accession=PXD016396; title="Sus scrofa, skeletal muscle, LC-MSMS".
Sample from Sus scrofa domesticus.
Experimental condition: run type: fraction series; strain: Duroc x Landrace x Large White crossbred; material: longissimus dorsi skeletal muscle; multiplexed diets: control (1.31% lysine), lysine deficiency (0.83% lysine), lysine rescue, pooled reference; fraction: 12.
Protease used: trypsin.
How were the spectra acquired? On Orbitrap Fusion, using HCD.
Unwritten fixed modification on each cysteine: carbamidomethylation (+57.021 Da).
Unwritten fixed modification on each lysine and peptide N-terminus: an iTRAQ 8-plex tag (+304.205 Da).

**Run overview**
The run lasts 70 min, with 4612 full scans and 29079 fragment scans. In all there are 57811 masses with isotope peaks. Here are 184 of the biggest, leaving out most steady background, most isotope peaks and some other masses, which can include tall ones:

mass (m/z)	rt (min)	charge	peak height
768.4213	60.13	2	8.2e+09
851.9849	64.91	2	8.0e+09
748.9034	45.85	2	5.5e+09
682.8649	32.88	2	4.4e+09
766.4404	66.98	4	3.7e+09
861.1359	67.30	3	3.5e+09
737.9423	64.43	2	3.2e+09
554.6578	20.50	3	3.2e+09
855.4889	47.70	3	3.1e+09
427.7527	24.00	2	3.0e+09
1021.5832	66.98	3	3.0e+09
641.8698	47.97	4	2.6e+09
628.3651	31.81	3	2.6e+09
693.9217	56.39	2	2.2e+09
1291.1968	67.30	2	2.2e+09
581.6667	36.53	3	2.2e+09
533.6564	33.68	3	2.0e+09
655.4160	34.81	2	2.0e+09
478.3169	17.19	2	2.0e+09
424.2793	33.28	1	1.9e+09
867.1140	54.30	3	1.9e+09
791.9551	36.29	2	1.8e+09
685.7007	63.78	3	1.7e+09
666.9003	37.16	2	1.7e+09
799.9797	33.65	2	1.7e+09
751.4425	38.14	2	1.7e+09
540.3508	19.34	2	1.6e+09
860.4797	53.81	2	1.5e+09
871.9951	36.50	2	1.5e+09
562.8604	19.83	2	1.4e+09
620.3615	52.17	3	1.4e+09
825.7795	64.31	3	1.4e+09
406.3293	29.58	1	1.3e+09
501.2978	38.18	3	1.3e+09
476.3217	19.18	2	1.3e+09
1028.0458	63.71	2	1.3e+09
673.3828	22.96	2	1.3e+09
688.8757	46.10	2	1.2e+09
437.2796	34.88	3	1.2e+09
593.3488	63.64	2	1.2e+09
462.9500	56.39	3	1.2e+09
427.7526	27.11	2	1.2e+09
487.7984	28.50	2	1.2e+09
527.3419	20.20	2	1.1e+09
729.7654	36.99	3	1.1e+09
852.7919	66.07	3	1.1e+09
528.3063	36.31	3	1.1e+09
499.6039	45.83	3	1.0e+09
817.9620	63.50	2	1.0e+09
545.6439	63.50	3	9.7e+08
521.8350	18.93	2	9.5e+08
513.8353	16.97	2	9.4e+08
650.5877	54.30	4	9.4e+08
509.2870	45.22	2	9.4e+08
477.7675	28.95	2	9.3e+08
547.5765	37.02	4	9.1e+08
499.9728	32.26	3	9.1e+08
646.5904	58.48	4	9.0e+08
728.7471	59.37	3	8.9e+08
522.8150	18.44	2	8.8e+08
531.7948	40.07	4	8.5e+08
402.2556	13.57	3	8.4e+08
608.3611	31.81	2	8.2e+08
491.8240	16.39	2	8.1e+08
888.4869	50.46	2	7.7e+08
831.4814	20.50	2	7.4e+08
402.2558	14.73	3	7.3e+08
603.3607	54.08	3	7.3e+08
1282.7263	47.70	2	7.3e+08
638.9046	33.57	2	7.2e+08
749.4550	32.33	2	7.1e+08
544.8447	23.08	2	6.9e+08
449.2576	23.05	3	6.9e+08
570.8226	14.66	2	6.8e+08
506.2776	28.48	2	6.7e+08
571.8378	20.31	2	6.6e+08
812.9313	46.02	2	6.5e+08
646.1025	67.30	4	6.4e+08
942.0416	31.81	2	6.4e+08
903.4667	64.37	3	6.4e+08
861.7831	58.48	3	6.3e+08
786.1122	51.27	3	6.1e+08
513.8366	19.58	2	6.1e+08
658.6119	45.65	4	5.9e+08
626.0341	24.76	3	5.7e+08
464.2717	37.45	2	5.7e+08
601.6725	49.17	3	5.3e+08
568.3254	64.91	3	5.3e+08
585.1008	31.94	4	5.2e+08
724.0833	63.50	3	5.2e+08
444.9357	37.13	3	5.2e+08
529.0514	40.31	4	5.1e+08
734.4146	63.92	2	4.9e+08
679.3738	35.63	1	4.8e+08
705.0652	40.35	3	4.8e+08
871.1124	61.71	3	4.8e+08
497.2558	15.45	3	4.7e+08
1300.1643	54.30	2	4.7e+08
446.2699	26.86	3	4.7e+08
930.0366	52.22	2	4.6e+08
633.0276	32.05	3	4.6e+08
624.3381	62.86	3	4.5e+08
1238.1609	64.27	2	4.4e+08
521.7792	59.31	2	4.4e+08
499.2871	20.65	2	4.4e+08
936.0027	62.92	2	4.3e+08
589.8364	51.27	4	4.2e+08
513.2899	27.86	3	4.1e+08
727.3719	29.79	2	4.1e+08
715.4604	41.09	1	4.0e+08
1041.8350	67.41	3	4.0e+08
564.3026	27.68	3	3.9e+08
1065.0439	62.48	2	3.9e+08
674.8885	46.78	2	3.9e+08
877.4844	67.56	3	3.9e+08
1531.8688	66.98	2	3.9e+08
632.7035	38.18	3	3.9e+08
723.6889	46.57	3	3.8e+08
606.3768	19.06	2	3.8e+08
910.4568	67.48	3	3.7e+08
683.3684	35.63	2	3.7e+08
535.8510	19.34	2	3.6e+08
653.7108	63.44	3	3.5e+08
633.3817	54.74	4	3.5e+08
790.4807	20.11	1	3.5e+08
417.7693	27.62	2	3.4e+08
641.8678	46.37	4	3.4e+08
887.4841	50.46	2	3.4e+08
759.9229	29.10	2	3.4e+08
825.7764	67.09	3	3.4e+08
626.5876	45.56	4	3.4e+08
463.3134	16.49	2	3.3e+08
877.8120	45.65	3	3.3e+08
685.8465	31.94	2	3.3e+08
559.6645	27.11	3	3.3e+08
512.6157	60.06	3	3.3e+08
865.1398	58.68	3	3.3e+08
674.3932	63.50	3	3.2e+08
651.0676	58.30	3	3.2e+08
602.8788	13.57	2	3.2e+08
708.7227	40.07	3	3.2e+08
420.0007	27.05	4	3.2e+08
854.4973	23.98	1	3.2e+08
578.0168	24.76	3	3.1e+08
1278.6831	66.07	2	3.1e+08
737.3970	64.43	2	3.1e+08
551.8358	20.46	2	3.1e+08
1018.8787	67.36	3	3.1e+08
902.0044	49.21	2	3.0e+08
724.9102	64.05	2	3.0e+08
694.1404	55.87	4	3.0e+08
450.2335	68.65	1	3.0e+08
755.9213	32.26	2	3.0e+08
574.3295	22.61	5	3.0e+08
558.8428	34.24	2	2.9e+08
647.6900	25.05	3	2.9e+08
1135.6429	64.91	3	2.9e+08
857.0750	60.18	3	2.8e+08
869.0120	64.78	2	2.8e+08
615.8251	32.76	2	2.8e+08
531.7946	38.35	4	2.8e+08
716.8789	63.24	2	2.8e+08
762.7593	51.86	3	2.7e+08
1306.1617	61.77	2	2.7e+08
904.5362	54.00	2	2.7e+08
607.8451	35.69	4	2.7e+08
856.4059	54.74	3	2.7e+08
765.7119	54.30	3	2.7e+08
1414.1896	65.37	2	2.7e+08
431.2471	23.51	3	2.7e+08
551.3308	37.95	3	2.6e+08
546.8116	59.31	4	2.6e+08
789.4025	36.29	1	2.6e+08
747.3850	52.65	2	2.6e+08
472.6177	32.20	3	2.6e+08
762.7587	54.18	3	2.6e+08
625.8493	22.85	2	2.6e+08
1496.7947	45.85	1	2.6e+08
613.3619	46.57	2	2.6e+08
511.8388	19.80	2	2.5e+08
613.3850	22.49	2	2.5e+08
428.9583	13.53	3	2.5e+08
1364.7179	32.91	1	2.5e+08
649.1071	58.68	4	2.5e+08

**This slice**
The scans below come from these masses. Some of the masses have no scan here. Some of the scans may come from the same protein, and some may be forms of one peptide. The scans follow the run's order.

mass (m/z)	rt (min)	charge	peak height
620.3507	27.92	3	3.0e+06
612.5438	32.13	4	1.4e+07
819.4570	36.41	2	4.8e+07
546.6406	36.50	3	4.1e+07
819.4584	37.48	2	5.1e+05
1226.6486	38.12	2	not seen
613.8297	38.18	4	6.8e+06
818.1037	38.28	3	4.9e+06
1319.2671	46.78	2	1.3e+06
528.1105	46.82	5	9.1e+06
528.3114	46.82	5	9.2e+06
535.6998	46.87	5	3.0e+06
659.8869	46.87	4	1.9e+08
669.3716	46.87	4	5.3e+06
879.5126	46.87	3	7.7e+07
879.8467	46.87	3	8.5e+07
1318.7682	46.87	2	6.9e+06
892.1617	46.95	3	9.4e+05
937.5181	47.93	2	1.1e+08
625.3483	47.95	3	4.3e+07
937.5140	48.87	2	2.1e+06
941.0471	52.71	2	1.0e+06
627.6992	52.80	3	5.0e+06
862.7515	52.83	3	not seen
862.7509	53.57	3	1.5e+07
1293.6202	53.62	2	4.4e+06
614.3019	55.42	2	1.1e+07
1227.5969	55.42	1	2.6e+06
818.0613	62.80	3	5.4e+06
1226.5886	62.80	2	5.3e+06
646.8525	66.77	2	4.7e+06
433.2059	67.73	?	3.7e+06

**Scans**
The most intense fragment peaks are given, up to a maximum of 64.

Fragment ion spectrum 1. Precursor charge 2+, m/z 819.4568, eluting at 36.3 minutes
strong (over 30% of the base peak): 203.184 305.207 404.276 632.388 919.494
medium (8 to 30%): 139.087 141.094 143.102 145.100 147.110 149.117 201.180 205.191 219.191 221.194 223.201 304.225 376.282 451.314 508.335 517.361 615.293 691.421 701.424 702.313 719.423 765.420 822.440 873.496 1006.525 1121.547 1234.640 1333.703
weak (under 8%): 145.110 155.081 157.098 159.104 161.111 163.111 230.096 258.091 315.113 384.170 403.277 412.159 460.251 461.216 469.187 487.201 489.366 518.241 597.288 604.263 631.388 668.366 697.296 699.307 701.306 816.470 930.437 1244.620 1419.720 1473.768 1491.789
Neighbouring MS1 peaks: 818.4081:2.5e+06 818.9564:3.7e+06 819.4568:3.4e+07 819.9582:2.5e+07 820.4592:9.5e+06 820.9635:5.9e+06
Ion assignments:
int PG	155.081
int PC-CO	230.096
int PC	258.091
int GPC	315.113
a1	376.282
b1	404.276
int PGPC	412.159
y1	451.314
y6²⁺	460.251
int PGPCG	469.187
a2	489.366
y2	508.335
b2	517.361
b3	632.388
y3	668.366
a4	691.421
b4	719.423
y4	765.420
b5	816.470
y5	822.440
b6	873.496
y6	919.494
y7	1006.525
y8	1121.547
y9	1234.640
Sequences that fit:
- VLDSPGPCGK [0.99]

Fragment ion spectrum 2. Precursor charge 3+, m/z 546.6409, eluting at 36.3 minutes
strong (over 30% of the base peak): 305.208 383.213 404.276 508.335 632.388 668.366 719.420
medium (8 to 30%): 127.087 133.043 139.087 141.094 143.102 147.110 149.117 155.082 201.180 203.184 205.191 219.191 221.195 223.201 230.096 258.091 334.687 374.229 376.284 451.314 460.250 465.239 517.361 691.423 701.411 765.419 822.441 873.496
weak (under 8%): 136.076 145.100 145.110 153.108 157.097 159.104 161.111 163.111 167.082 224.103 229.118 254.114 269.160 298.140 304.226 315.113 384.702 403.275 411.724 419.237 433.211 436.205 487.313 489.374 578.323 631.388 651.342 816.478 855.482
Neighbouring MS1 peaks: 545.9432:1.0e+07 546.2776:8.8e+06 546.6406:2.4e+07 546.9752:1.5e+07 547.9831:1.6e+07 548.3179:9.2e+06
The same neutral mass as scan 1, in a different charge state and at about the same time. Recurring here: scan 1's b5, b6, y1, y2, y3, y4, y5 and y6²⁺.
Ion assignments:
int PG-CO	127.087
imm(C(cam))	133.043
int PG	155.082
int LD	229.118
int PC-CO	230.096
int PC	258.091
int GPC	315.113
y3²⁺	334.687
a1	376.284
y4²⁺	383.213
b1	404.276
y5²⁺	411.724
y1	451.314
y6²⁺	460.250
y2	508.335
b2	517.361
b3	632.388
y3-NH3	651.342
y3	668.366
a4	691.423
b4-H2O	701.411
b4	719.420
y4	765.419
b5	816.478
y5	822.441
b6-H2O	855.482
b6	873.496
Sequences that fit:
- VLDSPGPCGK [0.99]

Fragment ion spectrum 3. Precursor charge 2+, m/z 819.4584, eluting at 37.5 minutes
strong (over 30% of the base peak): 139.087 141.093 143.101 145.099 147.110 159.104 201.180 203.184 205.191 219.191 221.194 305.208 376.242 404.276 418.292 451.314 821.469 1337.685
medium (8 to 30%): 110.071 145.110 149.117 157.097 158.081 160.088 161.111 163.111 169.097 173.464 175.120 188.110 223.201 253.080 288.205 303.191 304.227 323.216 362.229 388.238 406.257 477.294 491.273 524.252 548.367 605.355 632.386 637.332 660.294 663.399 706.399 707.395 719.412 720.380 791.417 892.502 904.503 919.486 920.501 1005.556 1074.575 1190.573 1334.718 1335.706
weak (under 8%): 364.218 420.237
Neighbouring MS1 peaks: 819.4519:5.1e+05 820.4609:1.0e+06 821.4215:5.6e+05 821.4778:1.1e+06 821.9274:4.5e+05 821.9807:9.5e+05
Same neutral mass as scan 2, at another charge. Shared peaks include scan 2's b1, b3, b4 and y1.
Ion assignments:
intact tag	305.208
b1	404.276
y1	451.314
b3	632.386
b4	719.412
y6	919.486
Sequences that fit:
- VLDSPGPCGK [0.90]

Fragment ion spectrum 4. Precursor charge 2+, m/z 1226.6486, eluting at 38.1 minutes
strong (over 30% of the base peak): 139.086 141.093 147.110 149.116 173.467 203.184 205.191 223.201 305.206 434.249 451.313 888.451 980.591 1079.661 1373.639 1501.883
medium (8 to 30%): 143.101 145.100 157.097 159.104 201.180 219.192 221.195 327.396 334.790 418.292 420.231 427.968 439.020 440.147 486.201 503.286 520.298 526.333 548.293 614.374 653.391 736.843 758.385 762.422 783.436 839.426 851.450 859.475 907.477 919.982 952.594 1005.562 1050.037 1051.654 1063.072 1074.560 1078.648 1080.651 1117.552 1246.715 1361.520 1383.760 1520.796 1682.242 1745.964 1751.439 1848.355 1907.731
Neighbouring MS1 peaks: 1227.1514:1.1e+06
Ion assignments:
b1	434.249
y1	451.313
int PCLD	486.201
a2	520.298
b2	548.293
y2	614.374
y9²⁺	736.843
y4	888.451
b10²⁺	919.982
a3	952.594
b3	980.591
b4	1079.661
y8	1373.639
Sequences that fit:
- ENKVPCLDCNYK [0.99]

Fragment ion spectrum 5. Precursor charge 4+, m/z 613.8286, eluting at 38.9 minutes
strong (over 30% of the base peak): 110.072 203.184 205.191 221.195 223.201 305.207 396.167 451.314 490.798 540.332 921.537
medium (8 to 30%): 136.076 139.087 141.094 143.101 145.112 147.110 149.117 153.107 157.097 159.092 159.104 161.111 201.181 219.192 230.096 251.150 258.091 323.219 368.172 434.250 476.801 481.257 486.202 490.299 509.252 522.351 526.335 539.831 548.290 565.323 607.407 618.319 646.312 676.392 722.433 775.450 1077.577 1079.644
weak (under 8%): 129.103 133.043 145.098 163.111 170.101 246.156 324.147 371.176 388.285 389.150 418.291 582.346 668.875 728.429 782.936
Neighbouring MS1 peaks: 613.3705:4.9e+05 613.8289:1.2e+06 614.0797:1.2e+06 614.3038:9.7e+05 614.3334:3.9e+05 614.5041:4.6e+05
Same neutral mass as scan 4, at another charge. The peaks in common include scan 4's b1, b2, b4 and y1.
Ion assignments:
imm(C(cam))	133.043
imm(Y)	136.076
intact tag	305.207
b1	434.250
y1	451.314
b3²⁺	490.798
b4²⁺	540.332
b2	548.290
b6²⁺	668.875
y3	728.429
b8²⁺	782.936
b4	1079.644
Sequences that fit:
- ENKVPCLDCNYK [0.99]

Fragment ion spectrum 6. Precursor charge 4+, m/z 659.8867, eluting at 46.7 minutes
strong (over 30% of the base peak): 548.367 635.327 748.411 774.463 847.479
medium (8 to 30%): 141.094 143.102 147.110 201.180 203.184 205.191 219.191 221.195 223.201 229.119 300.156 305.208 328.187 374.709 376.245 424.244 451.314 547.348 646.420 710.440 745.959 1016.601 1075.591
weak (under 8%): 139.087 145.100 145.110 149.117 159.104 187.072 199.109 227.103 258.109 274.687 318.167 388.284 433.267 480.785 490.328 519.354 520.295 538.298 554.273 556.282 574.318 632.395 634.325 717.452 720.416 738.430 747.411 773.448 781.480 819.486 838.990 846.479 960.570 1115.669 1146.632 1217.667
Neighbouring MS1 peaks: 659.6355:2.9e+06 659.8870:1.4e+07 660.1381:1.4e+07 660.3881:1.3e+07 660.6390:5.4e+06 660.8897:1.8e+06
Ion assignments:
int DA	187.072
int PE-CO	199.109
int PE	227.103
int DL	229.119
int DAA	258.109
y2²⁺	274.687
int LDA	300.156
int DLV	328.187
b1	376.245
b2	433.267
y1	451.314
int GK	490.328
b3	520.295
int GGK	547.348
y2	548.367
y6²⁺	632.395
b4	635.327
int VGGK	646.420
y8²⁺	710.440
a5	720.416
y9²⁺	745.959
b5	748.411
y4	774.463
y10²⁺	781.480
a6	819.486
y11²⁺	838.990
b6	847.479
b7	960.570
b8	1075.591
b9	1146.632
b10	1217.667
Sequences that fit:
- AGSDLVLDAAVGGKPEPK [0.99]

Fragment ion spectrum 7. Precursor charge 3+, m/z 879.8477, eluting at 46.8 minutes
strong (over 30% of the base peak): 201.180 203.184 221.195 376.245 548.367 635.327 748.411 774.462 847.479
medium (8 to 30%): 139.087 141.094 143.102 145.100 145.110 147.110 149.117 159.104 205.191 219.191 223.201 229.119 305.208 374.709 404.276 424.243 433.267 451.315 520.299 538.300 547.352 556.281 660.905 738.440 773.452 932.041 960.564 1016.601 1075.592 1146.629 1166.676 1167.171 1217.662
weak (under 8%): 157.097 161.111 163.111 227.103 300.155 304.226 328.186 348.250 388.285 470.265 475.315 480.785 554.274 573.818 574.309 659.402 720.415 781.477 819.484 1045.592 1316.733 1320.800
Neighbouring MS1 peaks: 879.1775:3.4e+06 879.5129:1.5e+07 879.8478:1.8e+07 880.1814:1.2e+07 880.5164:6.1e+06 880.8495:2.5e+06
Ion assignments:
int VG	157.097
int PE	227.103
int DL	229.119
int LDA	300.155
int DLV	328.186
a1	348.250
b1	376.245
b2	433.267
y1	451.315
b3	520.299
int GGK	547.352
y2	548.367
b4	635.327
y3-H2O	659.402
y7²⁺	660.905
a5	720.415
b5	748.411
y4	774.462
y10²⁺	781.477
a6	819.484
b6	847.479
b14²⁺	932.041
b7	960.564
b8	1075.592
b9	1146.629
b10	1217.662
b11	1316.733
y7	1320.800
Sequences that fit:
- AGSDLVLDAAVGGKPEPK isolated at M+1 [0.99]

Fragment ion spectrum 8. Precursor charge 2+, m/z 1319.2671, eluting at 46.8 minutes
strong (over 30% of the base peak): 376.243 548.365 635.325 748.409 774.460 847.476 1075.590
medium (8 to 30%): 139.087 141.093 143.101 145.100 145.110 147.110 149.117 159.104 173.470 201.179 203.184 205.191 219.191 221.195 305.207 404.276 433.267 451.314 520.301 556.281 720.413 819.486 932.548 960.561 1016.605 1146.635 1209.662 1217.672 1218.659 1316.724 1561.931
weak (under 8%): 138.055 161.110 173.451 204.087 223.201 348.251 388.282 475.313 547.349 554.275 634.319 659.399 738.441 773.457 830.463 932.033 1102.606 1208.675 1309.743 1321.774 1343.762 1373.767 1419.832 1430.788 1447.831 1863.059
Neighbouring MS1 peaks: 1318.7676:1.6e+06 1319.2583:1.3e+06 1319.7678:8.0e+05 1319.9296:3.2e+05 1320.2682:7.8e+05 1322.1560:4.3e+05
Ion assignments:
a1	348.251
b1	376.243
b2	433.267
y1	451.314
b3	520.301
int GGK	547.349
y2	548.365
b4	635.325
y3-H2O	659.399
a5	720.413
b5	748.409
y4	774.460
a6	819.486
y11-NH3²⁺	830.463
b6	847.476
b14²⁺	932.033
b7	960.561
b8	1075.590
b9	1146.635
b10	1217.672
precursor-H2O²⁺	1309.743
b11	1316.724
b12	1373.767
b13	1430.788
y10	1561.931
b14	1863.059
Sequences that fit:
- AGSDLVLDAAVGGKPEPK isolated at M+1 [0.99]

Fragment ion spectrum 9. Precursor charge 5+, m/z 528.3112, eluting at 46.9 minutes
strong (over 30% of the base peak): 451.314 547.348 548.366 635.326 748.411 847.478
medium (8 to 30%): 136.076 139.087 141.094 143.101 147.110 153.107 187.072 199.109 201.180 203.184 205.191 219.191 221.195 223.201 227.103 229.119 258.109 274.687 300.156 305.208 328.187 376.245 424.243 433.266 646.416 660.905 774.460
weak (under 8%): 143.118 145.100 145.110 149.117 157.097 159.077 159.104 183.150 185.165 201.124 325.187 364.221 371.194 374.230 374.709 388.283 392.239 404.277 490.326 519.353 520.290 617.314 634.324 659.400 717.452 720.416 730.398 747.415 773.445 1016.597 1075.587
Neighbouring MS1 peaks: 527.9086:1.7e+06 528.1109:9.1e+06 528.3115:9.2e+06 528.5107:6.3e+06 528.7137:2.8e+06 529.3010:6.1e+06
Ion assignments:
int VG	157.097
int DA-CO	159.077
int DA	187.072
int PE	227.103
int DL	229.119
int DAA	258.109
y2²⁺	274.687
intact tag	305.208
int DLV	328.187
b1	376.245
b2	433.266
y1	451.314
int GK	490.326
int GGK	547.348
y2	548.366
b4-H2O	617.314
b4	635.326
int VGGK	646.416
y3-H2O	659.400
y7²⁺	660.905
a5	720.416
b5-H2O	730.398
b5	748.411
y4	774.460
b6	847.478
b8	1075.587
Sequences that fit:
- AGSDLVLDAAVGGKPEPK isolated at M+1 [0.99]

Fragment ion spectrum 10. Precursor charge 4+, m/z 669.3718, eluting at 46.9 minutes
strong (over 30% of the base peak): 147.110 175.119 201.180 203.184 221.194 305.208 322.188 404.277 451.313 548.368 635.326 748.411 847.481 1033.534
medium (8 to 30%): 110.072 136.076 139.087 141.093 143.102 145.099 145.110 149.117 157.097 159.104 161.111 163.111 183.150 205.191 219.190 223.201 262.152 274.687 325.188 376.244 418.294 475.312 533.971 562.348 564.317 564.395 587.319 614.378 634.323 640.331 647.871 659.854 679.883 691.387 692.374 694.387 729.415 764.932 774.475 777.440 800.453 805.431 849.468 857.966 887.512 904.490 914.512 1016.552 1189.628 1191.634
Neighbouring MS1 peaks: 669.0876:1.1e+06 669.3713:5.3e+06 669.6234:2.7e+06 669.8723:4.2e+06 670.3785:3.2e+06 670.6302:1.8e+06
Against scan 6, this peptide measures about 37.94 Da heavier. Shared peaks include scan 6's b1, b4, b5, b6, y1, y2 and y2²⁺. Shifted by that mass, divided by the ion's charge: scan 6's y8²⁺ to 729.415, y9²⁺ to 764.932, y10²⁺ to 800.453, y11²⁺ to 857.966.
Ion assignments:
y2²⁺	274.687
b1	376.244
y1	451.313
y10³⁺	533.971
y2	548.368
b4	635.326
y7²⁺	679.883
y8²⁺	729.415
b5	748.411
y9²⁺	764.932
y10²⁺	800.453
b6	847.481
y11²⁺	857.966
y12²⁺	914.512
Sequences that fit:
- AGSDLVLDAAVGGKPEPK, carrying a calcium ion in place of two protons (+37.947 Da) at an undetermined site [0.90]

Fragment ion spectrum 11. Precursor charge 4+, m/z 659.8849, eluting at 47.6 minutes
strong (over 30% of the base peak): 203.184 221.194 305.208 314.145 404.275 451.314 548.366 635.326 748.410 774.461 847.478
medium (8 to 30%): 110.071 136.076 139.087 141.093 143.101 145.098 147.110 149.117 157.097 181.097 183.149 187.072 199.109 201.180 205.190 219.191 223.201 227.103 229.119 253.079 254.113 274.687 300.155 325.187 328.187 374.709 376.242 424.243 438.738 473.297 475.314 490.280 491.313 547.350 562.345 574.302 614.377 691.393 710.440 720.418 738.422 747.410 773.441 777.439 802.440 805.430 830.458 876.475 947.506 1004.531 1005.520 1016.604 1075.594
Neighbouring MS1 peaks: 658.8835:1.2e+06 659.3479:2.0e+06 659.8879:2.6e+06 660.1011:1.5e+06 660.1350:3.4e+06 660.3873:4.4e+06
Same precursor as scan 6. Recurring here: scan 6's b5, b6, b8, y1, y2, y2²⁺, y4 and y8²⁺.
Ion assignments:
y2²⁺	274.687
int LDA	300.155
int DLV	328.187
y1	451.314
int GGK	547.350
y2	548.366
b4	635.326
y8²⁺	710.440
a5	720.418
b5	748.410
y4	774.461
b6	847.478
b8	1075.594
Sequences that fit:
- AGSDLVLDAAVGGKPEPK [0.99]

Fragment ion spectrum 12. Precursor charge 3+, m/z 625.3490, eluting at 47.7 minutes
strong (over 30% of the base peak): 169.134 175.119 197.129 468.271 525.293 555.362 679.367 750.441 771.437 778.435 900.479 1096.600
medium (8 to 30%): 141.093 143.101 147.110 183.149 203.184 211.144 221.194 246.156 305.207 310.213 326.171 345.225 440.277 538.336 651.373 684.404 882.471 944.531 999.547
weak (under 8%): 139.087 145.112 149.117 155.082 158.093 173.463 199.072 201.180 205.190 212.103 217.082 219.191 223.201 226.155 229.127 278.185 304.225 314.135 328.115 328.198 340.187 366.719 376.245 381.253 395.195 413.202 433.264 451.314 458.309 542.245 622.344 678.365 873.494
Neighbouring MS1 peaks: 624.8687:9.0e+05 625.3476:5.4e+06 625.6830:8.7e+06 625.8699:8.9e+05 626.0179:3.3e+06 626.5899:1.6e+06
Ion assignments:
int GP	155.082
y1-NH3	158.093
int VP-CO	169.134
y1	175.119
int PI-CO	183.149
int VP	197.129
int ES-H2O	199.072
int PI	211.144
int GPG	212.103
int ES	217.082
y2-NH3	229.127
y2	246.156
y5²⁺	278.185
int PIV	310.213
int SEP	314.135
int PVE	326.171
y3-NH3	328.198
int EPI	340.187
y3	345.225
int PVES	413.202
a1	440.277
y4	458.309
b1	468.271
b2	525.293
y5-NH3	538.336
int PVESE	542.245
y5	555.362
b3	622.344
a4	651.373
b4	679.367
y6	684.404
a5	750.441
y7	771.437
b5	778.435
y8-H2O	882.471
y8	900.479
y9	999.547
y10	1096.600
Sequences that fit:
- YGPGVPVESEPIVAR [0.99]

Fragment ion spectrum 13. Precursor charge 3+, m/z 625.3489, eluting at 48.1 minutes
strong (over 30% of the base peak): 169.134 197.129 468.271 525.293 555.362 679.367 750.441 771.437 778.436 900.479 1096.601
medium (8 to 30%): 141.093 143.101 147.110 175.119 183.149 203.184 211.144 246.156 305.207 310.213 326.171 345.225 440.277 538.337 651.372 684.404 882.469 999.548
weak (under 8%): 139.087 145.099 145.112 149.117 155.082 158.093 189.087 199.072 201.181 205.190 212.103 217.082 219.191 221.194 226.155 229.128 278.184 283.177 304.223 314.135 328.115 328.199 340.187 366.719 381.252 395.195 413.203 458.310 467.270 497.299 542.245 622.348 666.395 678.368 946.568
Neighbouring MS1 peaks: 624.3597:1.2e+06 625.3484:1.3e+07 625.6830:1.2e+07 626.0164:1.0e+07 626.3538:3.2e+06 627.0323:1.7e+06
Same precursor as scan 12 and at about the same time. Recurring here: scan 12's y4, y5, y5²⁺, y6, y7, y8, y9 and y10.
Ion assignments:
int GP	155.082
y1-NH3	158.093
int VP-CO	169.134
y1	175.119
int PI-CO	183.149
int ES-CO	189.087
int VP	197.129
int ES-H2O	199.072
int PI	211.144
int GPG	212.103
int ES	217.082
y2-NH3	229.128
y2	246.156
y5²⁺	278.184
int PIV	310.213
int SEP	314.135
int PVE	326.171
y3-NH3	328.199
int EPI	340.187
y3	345.225
int PIVA	381.252
int PVES	413.203
a1	440.277
y4	458.310
b1	468.271
a2	497.299
b2	525.293
y5-NH3	538.337
int PVESE	542.245
y5	555.362
b3	622.348
y6-H2O	666.395
b4	679.367
y6	684.404
a5	750.441
y7	771.437
b5	778.436
y8-H2O	882.469
y8	900.479
y9	999.548
y10	1096.601
Sequences that fit:
- YGPGVPVESEPIVAR [0.99]

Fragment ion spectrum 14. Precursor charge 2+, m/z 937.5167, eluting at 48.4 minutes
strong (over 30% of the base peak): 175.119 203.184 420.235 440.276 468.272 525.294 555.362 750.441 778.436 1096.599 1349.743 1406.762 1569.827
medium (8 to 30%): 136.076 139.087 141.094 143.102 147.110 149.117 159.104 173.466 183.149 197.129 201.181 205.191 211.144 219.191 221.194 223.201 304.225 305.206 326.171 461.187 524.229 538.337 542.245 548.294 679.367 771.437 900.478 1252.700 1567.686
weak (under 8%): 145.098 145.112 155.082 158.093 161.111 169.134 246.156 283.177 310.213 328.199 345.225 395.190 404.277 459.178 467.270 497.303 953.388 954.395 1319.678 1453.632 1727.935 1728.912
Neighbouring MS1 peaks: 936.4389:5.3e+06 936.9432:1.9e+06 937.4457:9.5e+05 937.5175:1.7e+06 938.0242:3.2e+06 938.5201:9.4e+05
The same neutral mass as scan 13, at another charge and at about the same time. The peaks in common include scan 13's b5, y1, y2, y3, y5, y7, y8 and y10.
Ion assignments:
imm(Y)	136.076
int GP	155.082
y1-NH3	158.093
int VP-CO	169.134
y1	175.119
int PI-CO	183.149
int VP	197.129
int PI	211.144
y2	246.156
int PIV	310.213
int PVE	326.171
y3-NH3	328.199
y3	345.225
a1	440.276
b1	468.272
a2	497.303
b2	525.294
y5-NH3	538.337
int PVESE	542.245
y5	555.362
b4	679.367
a5	750.441
y7	771.437
b5	778.436
y8	900.478
y10	1096.599
y12	1252.700
b10	1319.678
y13	1349.743
y14	1406.762
Sequences that fit:
- YGPGVPVESEPIVAR [0.99]

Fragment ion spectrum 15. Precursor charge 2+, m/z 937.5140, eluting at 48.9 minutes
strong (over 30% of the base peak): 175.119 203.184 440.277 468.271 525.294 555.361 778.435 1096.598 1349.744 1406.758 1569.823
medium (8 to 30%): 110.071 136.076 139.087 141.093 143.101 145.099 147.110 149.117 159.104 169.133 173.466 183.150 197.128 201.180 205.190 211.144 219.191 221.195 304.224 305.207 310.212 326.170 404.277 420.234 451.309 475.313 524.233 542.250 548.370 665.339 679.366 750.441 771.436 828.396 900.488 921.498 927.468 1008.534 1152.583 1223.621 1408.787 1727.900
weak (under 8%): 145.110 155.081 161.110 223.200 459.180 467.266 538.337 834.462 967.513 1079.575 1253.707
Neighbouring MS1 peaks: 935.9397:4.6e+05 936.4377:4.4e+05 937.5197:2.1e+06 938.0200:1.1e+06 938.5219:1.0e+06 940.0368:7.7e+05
The same precursor as scan 14 and at about the same time. The peaks in common include that scan's b5, y1, y5, y7, y8, y10, y13 and y14.
Ion assignments:
imm(Y)	136.076
int GP	155.081
int VP-CO	169.133
y1	175.119
int PI-CO	183.150
int VP	197.128
int PI	211.144
int PIV	310.212
int PVE	326.170
a1	440.277
b1	468.271
b2	525.294
y5-NH3	538.337
y5	555.361
b4	679.366
a5	750.441
y7	771.436
b5	778.435
y8	900.488
y10-NH3	1079.575
y10	1096.598
y13	1349.744
y14	1406.758
Sequences that fit:
- YGPGVPVESEPIVAR [0.99]

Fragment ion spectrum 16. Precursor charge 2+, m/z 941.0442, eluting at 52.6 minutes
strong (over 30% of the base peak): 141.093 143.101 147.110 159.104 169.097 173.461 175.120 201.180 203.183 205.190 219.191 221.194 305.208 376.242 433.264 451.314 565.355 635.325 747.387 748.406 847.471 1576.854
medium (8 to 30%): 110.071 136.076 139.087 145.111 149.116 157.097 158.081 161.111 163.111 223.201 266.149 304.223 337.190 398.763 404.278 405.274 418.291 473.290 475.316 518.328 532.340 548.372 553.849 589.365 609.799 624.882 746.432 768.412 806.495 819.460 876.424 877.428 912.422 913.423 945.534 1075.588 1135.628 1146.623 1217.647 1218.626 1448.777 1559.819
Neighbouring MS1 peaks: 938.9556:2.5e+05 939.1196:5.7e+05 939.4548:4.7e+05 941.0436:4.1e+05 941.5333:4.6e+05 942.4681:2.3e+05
Relative to scan 11, the neutral mass is about 755.44 Da lighter. Shared peaks include that scan's b4, b5, b6, b8 and y1.
Ion assignments:
intact tag	305.208
b1	376.242
a2	405.274
b2	433.264
y1	451.314
y3	565.355
b4	635.325
b5	748.406
y6	806.495
b6	847.471
b8	1075.588
b9	1146.623
b10	1217.647
Sequences that fit:
- AGSDLVLDAAVGGK [0.99]

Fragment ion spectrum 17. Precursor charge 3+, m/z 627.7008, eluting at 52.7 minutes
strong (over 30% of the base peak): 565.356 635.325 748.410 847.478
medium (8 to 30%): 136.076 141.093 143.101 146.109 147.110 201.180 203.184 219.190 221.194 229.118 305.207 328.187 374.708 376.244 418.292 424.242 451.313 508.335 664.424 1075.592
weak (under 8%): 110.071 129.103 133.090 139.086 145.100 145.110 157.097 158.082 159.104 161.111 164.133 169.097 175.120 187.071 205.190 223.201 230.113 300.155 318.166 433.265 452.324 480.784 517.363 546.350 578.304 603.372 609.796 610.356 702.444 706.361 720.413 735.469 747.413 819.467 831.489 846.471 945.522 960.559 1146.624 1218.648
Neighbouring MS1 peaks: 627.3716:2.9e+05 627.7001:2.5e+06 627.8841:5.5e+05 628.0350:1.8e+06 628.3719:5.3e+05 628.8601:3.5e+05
The same neutral mass as scan 16, in a different charge state and at about the same time. Recurring here: that scan's b2, b4, b5, b6, b8, b9, y1 and y3.
Ion assignments:
int VG-CO	129.103
int VG	157.097
int DA	187.071
int DL	229.118
int LDA	300.155
b1	376.244
b2	433.265
y1	451.313
y2	508.335
y3	565.356
b4	635.325
y4	664.424
a5	720.413
y5	735.469
b5	748.410
b6	847.478
b7	960.559
b8	1075.592
b9	1146.624
Sequences that fit:
- AGSDLVLDAAVGGK [0.99]

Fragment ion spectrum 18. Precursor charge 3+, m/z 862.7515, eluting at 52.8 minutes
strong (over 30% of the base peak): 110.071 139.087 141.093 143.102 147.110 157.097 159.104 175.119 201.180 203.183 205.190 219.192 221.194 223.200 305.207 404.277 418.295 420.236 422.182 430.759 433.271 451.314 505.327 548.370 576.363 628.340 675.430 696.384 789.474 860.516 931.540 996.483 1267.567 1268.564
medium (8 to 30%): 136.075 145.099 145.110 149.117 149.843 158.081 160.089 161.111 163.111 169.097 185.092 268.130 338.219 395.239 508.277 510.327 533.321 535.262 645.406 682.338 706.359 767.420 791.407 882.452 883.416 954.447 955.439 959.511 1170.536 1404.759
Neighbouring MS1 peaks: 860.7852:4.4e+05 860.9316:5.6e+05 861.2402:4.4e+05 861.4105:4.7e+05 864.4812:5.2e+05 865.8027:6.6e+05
Ion assignments:
y1	175.119
b1	404.277
y3	422.182
b2	505.327
y4	535.262
a3	548.370
b3	576.363
b4	675.430
y5	682.338
b5	789.474
b6	860.516
y7	883.416
b7	931.540
y8	954.447
y10	1170.536
y11	1267.567
y11 isotope	1268.564
Sequences that fit:
- VTAVNAAGNSEPSEASNFISCR isolated at M+1 [0.65]
- VTAVNAAGN[+0.9840]SEPSEASNFISCR [0.35]
Either deamidation, or the instrument picked a heavier isotope.

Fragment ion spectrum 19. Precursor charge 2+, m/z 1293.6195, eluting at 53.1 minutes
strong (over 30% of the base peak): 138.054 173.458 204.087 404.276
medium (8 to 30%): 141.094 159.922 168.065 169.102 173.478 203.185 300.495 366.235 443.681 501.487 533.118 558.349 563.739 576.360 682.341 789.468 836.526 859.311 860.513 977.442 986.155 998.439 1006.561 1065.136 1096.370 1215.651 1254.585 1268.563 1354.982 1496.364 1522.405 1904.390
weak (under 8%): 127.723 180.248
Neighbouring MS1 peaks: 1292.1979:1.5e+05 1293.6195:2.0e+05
Ion assignments:
b1	404.276
b3-H2O	558.349
b3	576.360
y5	682.341
b5	789.468
b6	860.513
y11	1268.563
Sequences that fit:
- VTAVNAAGNSEPSEASN[+0.9840]FISCR [0.70]
- VTAVNAAGN[+0.9840]SEPSEASNFISCR [0.05]
- VTAVNAAGNSEPSEASNFISCR isolated at M+1 [0.05]
Either deamidation, or the instrument picked a heavier isotope.

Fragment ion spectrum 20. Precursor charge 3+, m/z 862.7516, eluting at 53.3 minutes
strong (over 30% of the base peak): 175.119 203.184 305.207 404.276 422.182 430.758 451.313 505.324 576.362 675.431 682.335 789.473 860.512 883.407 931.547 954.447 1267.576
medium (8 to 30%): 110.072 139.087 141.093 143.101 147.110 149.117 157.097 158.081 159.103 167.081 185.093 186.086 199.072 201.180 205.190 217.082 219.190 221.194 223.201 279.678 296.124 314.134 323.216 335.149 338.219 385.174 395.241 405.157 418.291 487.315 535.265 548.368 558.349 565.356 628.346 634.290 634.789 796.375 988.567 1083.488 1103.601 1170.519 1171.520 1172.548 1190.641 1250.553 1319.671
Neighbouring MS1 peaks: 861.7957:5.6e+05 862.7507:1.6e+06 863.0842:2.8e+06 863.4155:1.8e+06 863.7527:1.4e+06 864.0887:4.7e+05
Ion assignments:
int PS-CO	157.097
int PS-H2O	167.081
y1	175.119
int PS	185.093
int NA	186.086
int SE-H2O	199.072
int SE	217.082
int SEP-H2O	296.124
int SEP	314.134
y2	335.149
b1	404.276
y3-NH3	405.157
y3	422.182
b2-H2O	487.315
b2	505.324
y4	535.265
a3	548.368
b3-H2O	558.349
b3	576.362
y11²⁺	634.290
y11²⁺ isotope	634.789
b4	675.431
y5	682.335
b5	789.473
y6	796.375
b6	860.512
y7	883.407
b7	931.547
y8	954.447
b8	988.567
y9	1083.488
b9	1103.601
y10	1170.519
y10 isotope	1171.520
b10	1190.641
y11-NH3	1250.553
y11	1267.576
b11	1319.671
Sequences that fit:
- VTAVNAAGN[+0.9840]SEPSEASNFISCR [0.90]

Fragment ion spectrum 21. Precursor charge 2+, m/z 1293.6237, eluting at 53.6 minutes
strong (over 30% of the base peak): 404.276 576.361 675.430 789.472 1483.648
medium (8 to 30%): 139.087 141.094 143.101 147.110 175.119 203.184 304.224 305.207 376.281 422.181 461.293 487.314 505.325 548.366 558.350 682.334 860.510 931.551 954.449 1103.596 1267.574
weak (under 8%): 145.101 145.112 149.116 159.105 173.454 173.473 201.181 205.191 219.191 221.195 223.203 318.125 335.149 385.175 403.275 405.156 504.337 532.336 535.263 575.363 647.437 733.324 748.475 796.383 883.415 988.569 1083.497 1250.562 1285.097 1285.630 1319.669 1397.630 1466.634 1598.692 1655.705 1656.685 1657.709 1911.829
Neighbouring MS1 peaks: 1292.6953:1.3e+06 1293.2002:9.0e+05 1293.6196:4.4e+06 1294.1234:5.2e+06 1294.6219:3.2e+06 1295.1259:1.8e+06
The same neutral mass as scan 20, at another charge and at about the same time. Shared peaks include that scan's y3, y4, y5, y6, y7, y8, y9 and y11.
Ion assignments:
y1	175.119
y2-NH3	318.125
y2	335.149
a1	376.281
int PSEA	385.175
b1	404.276
y3-NH3	405.156
y3	422.181
b2-H2O	487.314
b2	505.325
y4	535.263
a3	548.366
b3-H2O	558.350
b3	576.361
a4	647.437
b4	675.430
y5	682.334
y13-H2O²⁺	733.324
b5	789.472
y6	796.383
b6	860.510
y7	883.415
b7	931.551
y8	954.449
b8	988.569
y9	1083.497
b9	1103.596
y11-NH3	1250.562
y11	1267.574
precursor-NH3²⁺	1285.097
b11	1319.669
y13-NH3	1466.634
y13	1483.648
y14	1598.692
y15	1655.705
y18	1911.829
Sequences that fit:
- VTAVNAAGN[+0.9840]SEPSEASNFISCR [0.99]

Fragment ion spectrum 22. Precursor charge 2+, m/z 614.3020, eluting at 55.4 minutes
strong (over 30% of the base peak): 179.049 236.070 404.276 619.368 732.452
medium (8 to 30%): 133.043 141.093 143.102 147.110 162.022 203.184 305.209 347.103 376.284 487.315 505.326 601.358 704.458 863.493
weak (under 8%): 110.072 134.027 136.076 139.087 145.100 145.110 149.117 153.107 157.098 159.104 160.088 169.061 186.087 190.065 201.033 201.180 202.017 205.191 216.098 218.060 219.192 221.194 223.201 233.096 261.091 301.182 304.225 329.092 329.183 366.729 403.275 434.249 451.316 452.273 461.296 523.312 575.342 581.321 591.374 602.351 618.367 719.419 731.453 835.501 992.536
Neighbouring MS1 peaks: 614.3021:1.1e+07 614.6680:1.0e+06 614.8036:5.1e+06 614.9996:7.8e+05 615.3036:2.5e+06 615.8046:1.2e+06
Ion assignments:
imm(C(cam))	133.043
y1	179.049
int TN	216.098
y2-H2O	218.060
int ME-CO	233.096
y2	236.070
int ME	261.091
intact tag	305.209
int TNL	329.183
y3-H2O	347.103
a1	376.284
b1	404.276
b2-H2O	487.315
b2	505.326
a3	591.374
b3-H2O	601.358
b3	619.368
a4	704.458
b4	732.452
a5	835.501
b5	863.493
b6	992.536
Sequences that fit:
- VTNLMEGC [0.99]

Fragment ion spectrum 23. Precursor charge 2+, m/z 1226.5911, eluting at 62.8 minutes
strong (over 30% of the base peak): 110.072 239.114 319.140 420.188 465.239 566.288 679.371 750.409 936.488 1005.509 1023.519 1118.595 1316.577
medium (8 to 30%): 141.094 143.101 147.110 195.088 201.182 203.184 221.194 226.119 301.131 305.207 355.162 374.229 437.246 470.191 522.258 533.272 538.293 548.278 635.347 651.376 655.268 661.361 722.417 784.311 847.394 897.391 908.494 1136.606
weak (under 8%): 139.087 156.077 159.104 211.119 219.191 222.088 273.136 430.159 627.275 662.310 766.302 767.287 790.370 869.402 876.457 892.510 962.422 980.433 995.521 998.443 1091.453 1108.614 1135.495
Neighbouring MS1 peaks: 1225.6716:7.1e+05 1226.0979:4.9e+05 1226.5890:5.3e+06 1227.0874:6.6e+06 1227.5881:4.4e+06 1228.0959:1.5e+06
Ion assignments:
imm(H)	110.072
int TH-CO	211.119
int PQ	226.119
int TH	239.114
y2-H2O	301.131
y2	319.140
int PQE	355.162
y3	420.188
int QEDG	430.159
a1	437.246
b1	465.239
y4	533.272
a2	538.293
b2-H2O	548.278
b2	566.288
a3	651.376
b3-H2O	661.361
y5	662.310
b3	679.371
a4	722.417
b4	750.409
y7	790.370
y8	847.394
a5	908.494
b5	936.488
y9	962.422
a6	995.521
b6-H2O	1005.509
b6	1023.519
y10	1091.453
a7	1108.614
b7-H2O	1118.595
b7	1136.606
y12	1316.577
Sequences that fit:
- CTLAWSLPQEDGGAEITHY [0.99]

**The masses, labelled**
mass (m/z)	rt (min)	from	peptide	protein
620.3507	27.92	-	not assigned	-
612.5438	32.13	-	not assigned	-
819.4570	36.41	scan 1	VLDSPGPCGK	Titin (A0A480SN35)
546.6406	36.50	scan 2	VLDSPGPCGK	Titin (A0A480SN35)
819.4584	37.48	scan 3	VLDSPGPCGK	Titin (A0A480SN35)
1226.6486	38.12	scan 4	ENKVPCLDCNYK	Titin (A0A480SN35)
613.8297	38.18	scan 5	ENKVPCLDCNYK	Titin (A0A480SN35)
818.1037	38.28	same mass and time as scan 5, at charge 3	ENKVPCLDCNYK	Titin (A0A480SN35)
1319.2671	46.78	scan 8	AGSDLVLDAAVGGKPEPK isolated at M+1	Titin (A0A480SN35)
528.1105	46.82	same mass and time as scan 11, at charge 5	AGSDLVLDAAVGGKPEPK	Titin (A0A480SN35)
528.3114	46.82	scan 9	AGSDLVLDAAVGGKPEPK isolated at M+1	Titin (A0A480SN35)
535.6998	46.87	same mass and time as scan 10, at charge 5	AGSDLVLDAAVGGKPEPK + a calcium ion in place of two protons (+37.947 Da) (site open)	Titin (A0A480SN35)
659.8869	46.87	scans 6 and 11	AGSDLVLDAAVGGKPEPK	Titin (A0A480SN35)
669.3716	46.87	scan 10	AGSDLVLDAAVGGKPEPK + a calcium ion in place of two protons (+37.947 Da) (site open)	Titin (A0A480SN35)
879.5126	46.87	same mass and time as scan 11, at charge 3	AGSDLVLDAAVGGKPEPK	Titin (A0A480SN35)
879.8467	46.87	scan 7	AGSDLVLDAAVGGKPEPK isolated at M+1	Titin (A0A480SN35)
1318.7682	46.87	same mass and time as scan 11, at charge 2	AGSDLVLDAAVGGKPEPK	Titin (A0A480SN35)
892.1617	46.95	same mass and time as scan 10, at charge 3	AGSDLVLDAAVGGKPEPK, carrying a calcium ion in place of two protons (+37.947 Da) at an undetermined site	Titin (A0A480SN35)
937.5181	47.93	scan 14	YGPGVPVESEPIVAR	Titin (A0A480SN35)
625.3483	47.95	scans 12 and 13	YGPGVPVESEPIVAR	Titin (A0A480SN35)
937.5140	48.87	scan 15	YGPGVPVESEPIVAR	Titin (A0A480SN35)
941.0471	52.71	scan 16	AGSDLVLDAAVGGK	Titin (A0A480SN35)
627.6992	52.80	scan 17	AGSDLVLDAAVGGK	Titin (A0A480SN35)
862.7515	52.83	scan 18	VTAVNAAGNSEPSEASNFISCR isolated at M+1 (uncertain)	Titin (A0A480SN35)
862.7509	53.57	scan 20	VTAVNAAGN[+0.9840]SEPSEASNFISCR	Titin (A0A480SN35)
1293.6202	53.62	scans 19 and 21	VTAVNAAGN[+0.9840]SEPSEASNFISCR	Titin (A0A480SN35)
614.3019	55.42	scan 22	VTNLMEGC	Titin (A0A480SN35)
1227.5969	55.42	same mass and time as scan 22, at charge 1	VTNLMEGC	Titin (A0A480SN35)
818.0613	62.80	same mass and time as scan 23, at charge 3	CTLAWSLPQEDGGAEITHY	Titin (A0A480SN35)
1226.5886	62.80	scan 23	CTLAWSLPQEDGGAEITHY	Titin (A0A480SN35)
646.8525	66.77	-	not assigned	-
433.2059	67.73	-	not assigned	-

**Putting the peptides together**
- Scans 1, 2, 3, 4, 5, 6, 7, 8, 9, 10, 11, 12, 13, 14, 15, 16, 17, 18, 19, 20, 21, 22 and 23: 8 peptides of Titin (A0A480SN35). These scans cover residues 23665-23676, 23836-23853, 23912-23921, 23932-23950, 23995-24009, 24077-24084 and 24090-24111 of its 28113 residues.